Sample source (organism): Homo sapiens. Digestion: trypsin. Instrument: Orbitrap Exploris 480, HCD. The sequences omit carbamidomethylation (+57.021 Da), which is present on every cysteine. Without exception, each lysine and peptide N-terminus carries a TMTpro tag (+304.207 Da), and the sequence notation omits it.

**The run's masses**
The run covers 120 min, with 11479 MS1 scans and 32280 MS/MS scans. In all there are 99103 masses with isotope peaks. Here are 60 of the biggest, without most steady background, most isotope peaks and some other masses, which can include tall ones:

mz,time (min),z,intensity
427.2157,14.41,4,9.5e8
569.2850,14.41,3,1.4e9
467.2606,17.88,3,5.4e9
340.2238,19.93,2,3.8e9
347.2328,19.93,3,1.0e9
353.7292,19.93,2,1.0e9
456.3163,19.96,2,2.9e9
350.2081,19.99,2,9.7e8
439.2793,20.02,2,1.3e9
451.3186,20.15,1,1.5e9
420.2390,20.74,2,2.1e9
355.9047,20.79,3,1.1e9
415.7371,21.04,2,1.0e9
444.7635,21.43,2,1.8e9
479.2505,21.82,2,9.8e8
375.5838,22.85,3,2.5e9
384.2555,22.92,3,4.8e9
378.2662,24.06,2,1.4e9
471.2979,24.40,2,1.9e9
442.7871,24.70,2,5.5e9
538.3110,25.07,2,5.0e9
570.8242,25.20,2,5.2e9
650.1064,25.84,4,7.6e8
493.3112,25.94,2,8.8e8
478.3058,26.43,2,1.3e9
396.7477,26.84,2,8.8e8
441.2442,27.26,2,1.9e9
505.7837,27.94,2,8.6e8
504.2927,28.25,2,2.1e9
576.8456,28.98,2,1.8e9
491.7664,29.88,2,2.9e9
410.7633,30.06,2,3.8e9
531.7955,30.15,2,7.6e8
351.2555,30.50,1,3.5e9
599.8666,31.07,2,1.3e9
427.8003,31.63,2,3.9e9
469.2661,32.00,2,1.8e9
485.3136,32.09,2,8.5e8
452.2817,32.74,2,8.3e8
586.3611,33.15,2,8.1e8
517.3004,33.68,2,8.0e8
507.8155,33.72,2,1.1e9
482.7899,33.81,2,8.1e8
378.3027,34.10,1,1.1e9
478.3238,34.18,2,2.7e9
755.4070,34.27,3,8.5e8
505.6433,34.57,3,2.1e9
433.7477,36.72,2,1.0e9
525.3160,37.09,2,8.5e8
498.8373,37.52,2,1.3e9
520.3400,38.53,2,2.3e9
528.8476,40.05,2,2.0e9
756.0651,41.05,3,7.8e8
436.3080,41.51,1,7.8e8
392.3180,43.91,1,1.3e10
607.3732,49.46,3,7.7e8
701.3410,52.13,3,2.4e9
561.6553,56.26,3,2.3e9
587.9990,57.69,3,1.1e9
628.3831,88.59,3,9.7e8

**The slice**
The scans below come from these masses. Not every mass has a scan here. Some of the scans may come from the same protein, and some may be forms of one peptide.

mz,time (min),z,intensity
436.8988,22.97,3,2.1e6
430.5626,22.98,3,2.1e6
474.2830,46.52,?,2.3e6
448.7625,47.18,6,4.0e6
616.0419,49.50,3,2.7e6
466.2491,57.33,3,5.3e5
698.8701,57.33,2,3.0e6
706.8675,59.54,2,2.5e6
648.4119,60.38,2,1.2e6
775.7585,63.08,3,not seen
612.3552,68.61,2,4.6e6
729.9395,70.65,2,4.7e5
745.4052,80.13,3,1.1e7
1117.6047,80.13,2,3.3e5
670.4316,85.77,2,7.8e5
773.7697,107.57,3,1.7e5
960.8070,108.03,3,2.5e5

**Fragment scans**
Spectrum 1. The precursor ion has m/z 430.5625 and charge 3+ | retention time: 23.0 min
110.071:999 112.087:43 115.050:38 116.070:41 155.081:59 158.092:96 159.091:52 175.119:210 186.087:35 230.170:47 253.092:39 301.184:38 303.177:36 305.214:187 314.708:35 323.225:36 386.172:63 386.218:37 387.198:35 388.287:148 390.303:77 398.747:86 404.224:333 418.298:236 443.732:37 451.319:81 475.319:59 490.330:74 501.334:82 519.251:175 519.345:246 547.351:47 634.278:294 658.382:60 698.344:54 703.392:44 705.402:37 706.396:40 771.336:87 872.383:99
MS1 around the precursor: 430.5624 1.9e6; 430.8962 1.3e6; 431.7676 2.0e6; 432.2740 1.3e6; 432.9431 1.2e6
Annotated peaks: 175.12: y1 +R, 303.18: y3 +GA, 404.22: y4 +T, 519.25: y5 +D, 634.28: y6 +D, 771.34: y7 +H, 386.17: y7 2+, 872.38: y8 +T, 418.30: b1 +L, 519.35: b2 +T, 386.22: b4 2+ +HD, 443.73: b5 2+ +D, 158.09: y1-NH3, 387.20: y4-NH3, 501.33: b2-H2O, 390.30: a1, 253.09: internal HD, 110.07: Imm-H, 112.09: Imm-R-NH3, 305.21: tag ion
Best match: LTHDDTGAR
Conf.: secure

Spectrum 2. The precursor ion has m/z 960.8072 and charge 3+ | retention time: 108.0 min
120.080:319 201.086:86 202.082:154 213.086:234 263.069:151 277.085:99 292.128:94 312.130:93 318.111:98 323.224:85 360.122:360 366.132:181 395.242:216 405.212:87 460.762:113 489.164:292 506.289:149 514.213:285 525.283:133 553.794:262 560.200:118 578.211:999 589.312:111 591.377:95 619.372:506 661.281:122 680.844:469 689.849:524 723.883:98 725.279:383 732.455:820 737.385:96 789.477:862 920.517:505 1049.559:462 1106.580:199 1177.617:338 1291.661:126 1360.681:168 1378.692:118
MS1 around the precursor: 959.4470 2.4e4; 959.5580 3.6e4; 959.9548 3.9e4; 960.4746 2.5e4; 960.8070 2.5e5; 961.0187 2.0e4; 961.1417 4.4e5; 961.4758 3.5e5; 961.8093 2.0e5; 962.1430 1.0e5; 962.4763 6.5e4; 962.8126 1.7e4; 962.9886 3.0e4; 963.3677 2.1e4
Annotated peaks: 366.13: y3 +M(+15.99)EA, 578.21: y5 +PD, 725.28: y6 +F, 506.29: b2 +NS, 619.37: b3 +L, 732.46: b4 +L, 789.48: b5 +G, 920.52: b6 +M, 1049.56: b7 +E, 1106.58: b8 +G, 1177.62: b9 +A, 1291.66: b10 +N, 1378.69: b11 +S, 201.09: y2-H2O, 514.21: y5-CH4SO, 560.20: y5-H2O, 661.28: y6-CH4SO, 1360.68: b11-H2O, 591.38: a3, 202.08: internal NS, 213.09: internal PD, 263.07: internal DM(+15.99), 277.09: internal M(+15.99)E, 292.13: internal FSG, 318.11: internal GME, 360.12: internal PDM(+15.99), 405.21: internal IFSG, 489.16: internal PDM(+15.99)E, 120.08: Imm-F
Best match: NSLLGMEGANSIFSGFLLFPDM(+15.99)EA
Conf.: secure

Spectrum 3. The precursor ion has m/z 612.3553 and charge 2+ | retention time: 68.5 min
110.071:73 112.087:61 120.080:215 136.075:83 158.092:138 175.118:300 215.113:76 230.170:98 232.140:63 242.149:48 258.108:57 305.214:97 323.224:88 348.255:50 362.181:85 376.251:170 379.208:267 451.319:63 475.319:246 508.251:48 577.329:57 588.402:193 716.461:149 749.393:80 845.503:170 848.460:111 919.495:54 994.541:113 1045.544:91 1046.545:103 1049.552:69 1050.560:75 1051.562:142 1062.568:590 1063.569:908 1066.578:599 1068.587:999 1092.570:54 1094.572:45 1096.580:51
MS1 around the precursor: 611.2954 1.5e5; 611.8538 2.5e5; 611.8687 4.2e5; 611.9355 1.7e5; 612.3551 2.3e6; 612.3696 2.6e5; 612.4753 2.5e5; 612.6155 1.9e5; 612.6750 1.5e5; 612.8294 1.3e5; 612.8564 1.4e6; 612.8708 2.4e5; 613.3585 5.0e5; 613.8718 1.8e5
Annotated peaks: 175.12: y1 +R, 232.14: y2 +G, 379.21: y3 +F, 508.25: y4 +E, 749.39: y6 +LQ, 848.46: y7 +V, 376.25: b1 +A, 475.32: b2 +V, 588.40: b3 +L, 716.46: b4 +Q, 845.50: b5 +E, 158.09: y1-NH3, 215.11: y2-NH3, 362.18: y3-NH3, 348.26: a1, 112.09: Imm-R-NH3, 120.08: Imm-F, 305.21: tag ion
Best match: AVLQEFGR
Conf.: secure

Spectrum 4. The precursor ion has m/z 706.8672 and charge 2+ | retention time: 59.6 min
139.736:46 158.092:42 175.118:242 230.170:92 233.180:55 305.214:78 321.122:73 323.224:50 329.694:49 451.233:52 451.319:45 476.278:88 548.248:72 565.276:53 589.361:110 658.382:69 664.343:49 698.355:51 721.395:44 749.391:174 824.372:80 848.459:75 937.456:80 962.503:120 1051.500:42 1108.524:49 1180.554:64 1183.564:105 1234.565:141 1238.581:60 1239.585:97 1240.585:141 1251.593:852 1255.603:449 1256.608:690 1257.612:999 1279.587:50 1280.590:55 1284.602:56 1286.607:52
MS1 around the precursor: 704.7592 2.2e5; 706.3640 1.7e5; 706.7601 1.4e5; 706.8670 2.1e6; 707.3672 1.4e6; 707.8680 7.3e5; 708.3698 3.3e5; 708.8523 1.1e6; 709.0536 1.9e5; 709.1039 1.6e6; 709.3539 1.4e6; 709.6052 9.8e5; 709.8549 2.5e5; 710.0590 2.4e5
Annotated peaks: 175.12: y1 +R, 451.23: y3 +LM(+31.99), 565.28: y4 +N, 664.34: y5 +V, 824.37: y6 +C, 937.46: y7 +L, 1051.50: y8 +N, 476.28: b2 +GN, 589.36: b3 +L, 749.39: b4 +C, 848.46: b5 +V, 962.50: b6 +N, 158.09: y1-NH3, 321.12: y2-NH3, 548.25: y4-NH3, 721.40: a4, 698.36: p-NH3 2+, 305.21: tag ion
Best match: GNLCVNLM(+31.99)R
Conf.: probable

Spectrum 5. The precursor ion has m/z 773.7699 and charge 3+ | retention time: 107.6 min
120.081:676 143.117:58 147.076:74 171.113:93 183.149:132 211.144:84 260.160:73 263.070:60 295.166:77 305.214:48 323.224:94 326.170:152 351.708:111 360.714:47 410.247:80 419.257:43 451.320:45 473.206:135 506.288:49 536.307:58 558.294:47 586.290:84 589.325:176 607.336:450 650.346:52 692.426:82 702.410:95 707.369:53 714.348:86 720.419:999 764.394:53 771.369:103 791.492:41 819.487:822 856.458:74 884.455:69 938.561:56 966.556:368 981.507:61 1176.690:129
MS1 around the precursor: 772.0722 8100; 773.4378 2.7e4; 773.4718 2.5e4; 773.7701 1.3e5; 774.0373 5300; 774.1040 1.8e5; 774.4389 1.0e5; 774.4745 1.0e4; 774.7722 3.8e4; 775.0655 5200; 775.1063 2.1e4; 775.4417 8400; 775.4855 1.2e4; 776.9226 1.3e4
Annotated peaks: 147.08: y2 +GA, 260.16: y3 +I, 419.26: b1 +N, 506.29: b2 +S, 607.34: b3 +T, 720.42: b4 +I, 819.49: b5 +V, 966.56: b6 +F, 1176.69: b8 +PL, 589.33: b3-H2O, 702.41: b4-H2O, 692.43: a4, 791.49: a5, 938.56: a6, 143.12: internal GI-CO, 171.11: internal GI, 183.15: internal PL-CO, 211.14: internal PL, 263.07: internal DM(+15.99), 326.17: internal PID, 473.21: internal PIDM(+15.99), 536.31: internal PLPID, 586.29: internal PIDM(+15.99)L, 714.35: internal PIDM(+15.99)LQ, 120.08: Imm-F, 305.21: tag ion
Best match: NSTIVFPLPIDM(+15.99)LQGIIGA
Conf.: favoured
Other candidates: NSTIVFPLP(+15.99)IDMLQGIIGA [outside chance]

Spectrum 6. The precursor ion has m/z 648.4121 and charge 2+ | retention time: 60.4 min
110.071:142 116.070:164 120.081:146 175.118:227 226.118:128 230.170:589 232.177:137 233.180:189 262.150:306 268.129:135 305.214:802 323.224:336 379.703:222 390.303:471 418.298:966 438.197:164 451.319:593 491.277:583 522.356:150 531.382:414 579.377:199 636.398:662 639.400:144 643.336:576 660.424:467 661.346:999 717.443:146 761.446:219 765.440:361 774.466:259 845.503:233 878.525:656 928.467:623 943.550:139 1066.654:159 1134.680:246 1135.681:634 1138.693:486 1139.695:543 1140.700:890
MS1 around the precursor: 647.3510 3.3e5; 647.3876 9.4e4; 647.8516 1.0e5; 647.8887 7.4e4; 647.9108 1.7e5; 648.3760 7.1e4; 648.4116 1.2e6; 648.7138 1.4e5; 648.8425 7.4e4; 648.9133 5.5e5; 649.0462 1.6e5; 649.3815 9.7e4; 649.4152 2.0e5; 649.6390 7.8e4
Annotated peaks: 451.32: y1 +K, 522.36: y2 +A, 579.38: y3 +G, 636.40: y4 +G, 765.44: y5 +Q(+0.98), 878.53: y6 +L, 418.30: b1 +I, 531.38: b2 +L, 660.42: b3 +Q(+0.98), 717.44: b4 +G, 774.47: b5 +G, 845.50: b6 +A, 390.30: a1, 639.40: p-H2O 2+, 305.21: tag ion
Best match: ILQ(+0.98)GGAK
Conf.: secure

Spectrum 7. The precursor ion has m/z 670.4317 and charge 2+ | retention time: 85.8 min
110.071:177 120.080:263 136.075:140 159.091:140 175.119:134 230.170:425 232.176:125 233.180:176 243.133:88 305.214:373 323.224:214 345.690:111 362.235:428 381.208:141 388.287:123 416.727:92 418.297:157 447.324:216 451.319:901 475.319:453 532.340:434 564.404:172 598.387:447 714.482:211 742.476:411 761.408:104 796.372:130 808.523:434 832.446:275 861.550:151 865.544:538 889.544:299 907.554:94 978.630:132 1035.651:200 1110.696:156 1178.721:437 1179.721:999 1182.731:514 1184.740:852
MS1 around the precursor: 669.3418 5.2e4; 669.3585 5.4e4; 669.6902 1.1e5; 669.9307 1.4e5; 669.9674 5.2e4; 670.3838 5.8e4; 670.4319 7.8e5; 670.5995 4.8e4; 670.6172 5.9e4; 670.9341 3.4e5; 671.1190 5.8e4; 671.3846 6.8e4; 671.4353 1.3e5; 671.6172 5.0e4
Annotated peaks: 451.32: y1 +K, 598.39: y2 +F, 808.52: y4 +PL, 865.54: y5 +G, 978.63: y6 +L, 362.24: b1 +G, 475.32: b2 +L, 532.34: b3 +G, 742.48: b5 +PL, 889.54: b6 +F, 447.32: a2, 714.48: a5, 861.55: a6, 120.08: Imm-F, 305.21: tag ion
Best match: GLGPLFK
Conf.: secure

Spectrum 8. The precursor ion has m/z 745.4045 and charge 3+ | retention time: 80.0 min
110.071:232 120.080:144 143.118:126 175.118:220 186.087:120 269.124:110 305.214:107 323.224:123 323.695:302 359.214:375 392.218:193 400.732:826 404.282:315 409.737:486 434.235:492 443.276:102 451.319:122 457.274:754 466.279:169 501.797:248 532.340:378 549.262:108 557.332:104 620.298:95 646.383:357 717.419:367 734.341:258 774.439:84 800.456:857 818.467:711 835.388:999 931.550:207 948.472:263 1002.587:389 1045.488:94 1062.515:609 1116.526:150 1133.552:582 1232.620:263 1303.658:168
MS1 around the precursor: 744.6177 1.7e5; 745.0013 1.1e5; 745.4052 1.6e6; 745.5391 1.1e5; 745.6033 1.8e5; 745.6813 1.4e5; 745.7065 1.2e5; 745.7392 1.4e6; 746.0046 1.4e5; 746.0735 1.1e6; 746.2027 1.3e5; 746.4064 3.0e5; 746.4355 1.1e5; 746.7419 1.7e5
Annotated peaks: 175.12: y1 +R, 434.24: y4 +SAT, 549.26: y5 +D, 620.30: y6 +A, 734.34: y7 +N, 835.39: y8 +T, 948.47: y9 +I, 1062.52: y10 +N, 1133.55: y11 +A, 1232.62: y12 +V, 1303.66: y13 +A, 404.28: b1 +V, 532.34: b2 +Q, 646.38: b3 +N, 717.42: b4 +A, 818.47: b5 +T, 931.55: b6 +L, 1002.59: b7 +A, 1045.49: y10-NH3, 1116.53: y11-NH3, 800.46: b5-H2O, 186.09: internal NA, 305.21: tag ion
Best match: VQNATLAVANITNADSATR
Conf.: secure

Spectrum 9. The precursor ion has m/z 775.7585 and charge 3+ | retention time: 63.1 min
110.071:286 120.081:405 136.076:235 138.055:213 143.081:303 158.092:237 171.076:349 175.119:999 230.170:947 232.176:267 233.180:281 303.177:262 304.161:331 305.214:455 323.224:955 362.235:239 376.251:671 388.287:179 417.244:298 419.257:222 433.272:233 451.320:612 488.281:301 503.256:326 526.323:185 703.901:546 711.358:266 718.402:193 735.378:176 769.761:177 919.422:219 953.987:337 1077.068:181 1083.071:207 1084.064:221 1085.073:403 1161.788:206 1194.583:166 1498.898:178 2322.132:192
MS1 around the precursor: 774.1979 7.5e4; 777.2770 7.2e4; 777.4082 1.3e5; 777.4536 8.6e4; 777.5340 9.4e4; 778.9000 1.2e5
Annotated peaks: none
Best match: no confident match

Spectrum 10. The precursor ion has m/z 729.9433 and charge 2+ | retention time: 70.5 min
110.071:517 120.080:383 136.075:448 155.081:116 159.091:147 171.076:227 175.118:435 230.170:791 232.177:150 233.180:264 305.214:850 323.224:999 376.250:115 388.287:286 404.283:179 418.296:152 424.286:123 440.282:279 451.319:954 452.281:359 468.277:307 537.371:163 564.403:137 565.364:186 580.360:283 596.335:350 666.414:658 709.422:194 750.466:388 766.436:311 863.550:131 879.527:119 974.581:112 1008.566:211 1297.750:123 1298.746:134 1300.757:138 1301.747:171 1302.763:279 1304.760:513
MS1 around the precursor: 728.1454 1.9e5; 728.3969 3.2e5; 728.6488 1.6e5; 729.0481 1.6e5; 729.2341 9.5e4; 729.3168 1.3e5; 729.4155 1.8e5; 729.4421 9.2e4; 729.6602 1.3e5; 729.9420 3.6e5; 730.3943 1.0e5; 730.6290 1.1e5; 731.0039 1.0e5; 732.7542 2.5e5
Annotated peaks: 451.32: y1 +K, 580.36: y2 +E, 750.47: y4 +GI, 863.55: y5 +L, 468.28: b1 +Y, 596.34: b2 +Q, 709.42: b3 +L, 766.44: b4 +G, 879.53: b5 +I, 1008.57: b6 +E, 974.58: y6-NH3, 440.28: a1, 136.08: Imm-Y, 305.21: tag ion
Best match: YQLGIEK
Conf.: secure

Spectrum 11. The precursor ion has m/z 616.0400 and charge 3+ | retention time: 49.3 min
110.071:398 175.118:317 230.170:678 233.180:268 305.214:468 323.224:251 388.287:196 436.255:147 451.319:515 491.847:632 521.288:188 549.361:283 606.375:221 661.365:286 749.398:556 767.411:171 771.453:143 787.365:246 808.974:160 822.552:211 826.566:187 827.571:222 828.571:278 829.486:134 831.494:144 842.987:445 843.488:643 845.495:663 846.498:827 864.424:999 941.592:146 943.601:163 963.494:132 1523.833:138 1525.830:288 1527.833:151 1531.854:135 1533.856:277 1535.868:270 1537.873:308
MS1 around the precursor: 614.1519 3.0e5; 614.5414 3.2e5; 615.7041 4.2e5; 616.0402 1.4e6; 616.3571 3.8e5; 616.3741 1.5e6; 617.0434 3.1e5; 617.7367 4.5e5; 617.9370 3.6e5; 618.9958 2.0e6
Annotated peaks: 451.32: y1 +K, 491.85: y3 2+ +VK, 549.36: y4 2+ +D, 749.40: b4, 864.42: b5 +D, 963.49: b6 +V, 606.38: a3, 305.21: tag ion
Best match: VETDDVKK
Conf.: probable

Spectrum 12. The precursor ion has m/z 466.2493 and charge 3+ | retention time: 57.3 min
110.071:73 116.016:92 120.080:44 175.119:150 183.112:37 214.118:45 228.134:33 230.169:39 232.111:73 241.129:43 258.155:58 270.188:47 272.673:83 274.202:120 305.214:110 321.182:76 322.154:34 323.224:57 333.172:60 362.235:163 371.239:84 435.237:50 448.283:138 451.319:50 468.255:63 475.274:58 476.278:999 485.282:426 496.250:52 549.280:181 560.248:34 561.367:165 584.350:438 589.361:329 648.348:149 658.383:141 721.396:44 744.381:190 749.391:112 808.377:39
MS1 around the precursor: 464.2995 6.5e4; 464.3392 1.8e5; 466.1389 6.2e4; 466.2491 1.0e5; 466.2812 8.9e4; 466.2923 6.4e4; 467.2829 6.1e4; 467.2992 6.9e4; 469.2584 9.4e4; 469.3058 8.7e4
Relative to scan 4, this peptide measures about 15.99 Da lighter. Recurring here: that scan's b2, b3, b4 and y1. Moved by the same mass: that scan's y3 to 435.24, y4 to 549.28, y5 to 648.35, y6 to 808.38.
Annotated peaks: 175.12: y1 +R, 322.15: y2 +M(+15.99), 435.24: y3 +L, 549.28: y4 +N, 648.35: y5 +V, 808.38: y6 +C, 362.24: b1 +G, 476.28: b2 +N, 589.36: b3 +L, 749.39: b4 +C, 258.16: y2-CH4SO, 371.24: y3-CH4SO, 485.28: y4-CH4SO, 584.35: y5-CH4SO, 744.38: y6-CH4SO, 448.28: a2, 561.37: a3, 721.40: a4, 214.12: internal VN, 228.13: internal NL, 305.21: tag ion
Best match: GNLCVNLM(+15.99)R
Conf.: secure

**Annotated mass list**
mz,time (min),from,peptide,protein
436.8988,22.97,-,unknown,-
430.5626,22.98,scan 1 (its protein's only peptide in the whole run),LTHDDTGAR,PITRM1 (rests on one peptide)
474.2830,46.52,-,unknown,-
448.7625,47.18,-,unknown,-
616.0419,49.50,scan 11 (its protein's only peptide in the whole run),VETDDVKK,CD2AP (rests on one peptide)
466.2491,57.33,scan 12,GNLCVNLM(+15.99)R,C1QB
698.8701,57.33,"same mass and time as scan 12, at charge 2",GNLCVNLM(+15.99)R,C1QB
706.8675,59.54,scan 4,GNLCVNLM(+31.99)R,C1QB
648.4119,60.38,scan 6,ILQ(+0.98)GGAK,STOM
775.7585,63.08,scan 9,unknown,-
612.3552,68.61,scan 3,AVLQEFGR,DHRS7
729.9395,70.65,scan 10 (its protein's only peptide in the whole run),YQLGIEK,DMD (rests on one peptide)
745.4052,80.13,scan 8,VQNATLAVANITNADSATR,STOM
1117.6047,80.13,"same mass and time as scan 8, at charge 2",VQNATLAVANITNADSATR,STOM
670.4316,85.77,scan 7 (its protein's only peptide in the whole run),GLGPLFK,COPG1 (rests on one peptide)
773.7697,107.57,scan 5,NSTIVFPLPIDM(+15.99)LQGIIGA (site uncertain),STOM
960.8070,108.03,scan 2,NSLLGMEGANSIFSGFLLFPDM(+15.99)EA,C1QB

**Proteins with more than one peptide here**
- Scans 2, 4 and 12: 2 peptides of Complement C1q subcomponent subunit B (C1QB, P02746). These scans cover residues 178-186 and 230-253 of its 253 residues.
- Scans 5, 6 and 8: 3 peptides of Stomatin (STOM, P27105). These scans cover residues 71-77, 126-144 and 264-282 of its 288 residues.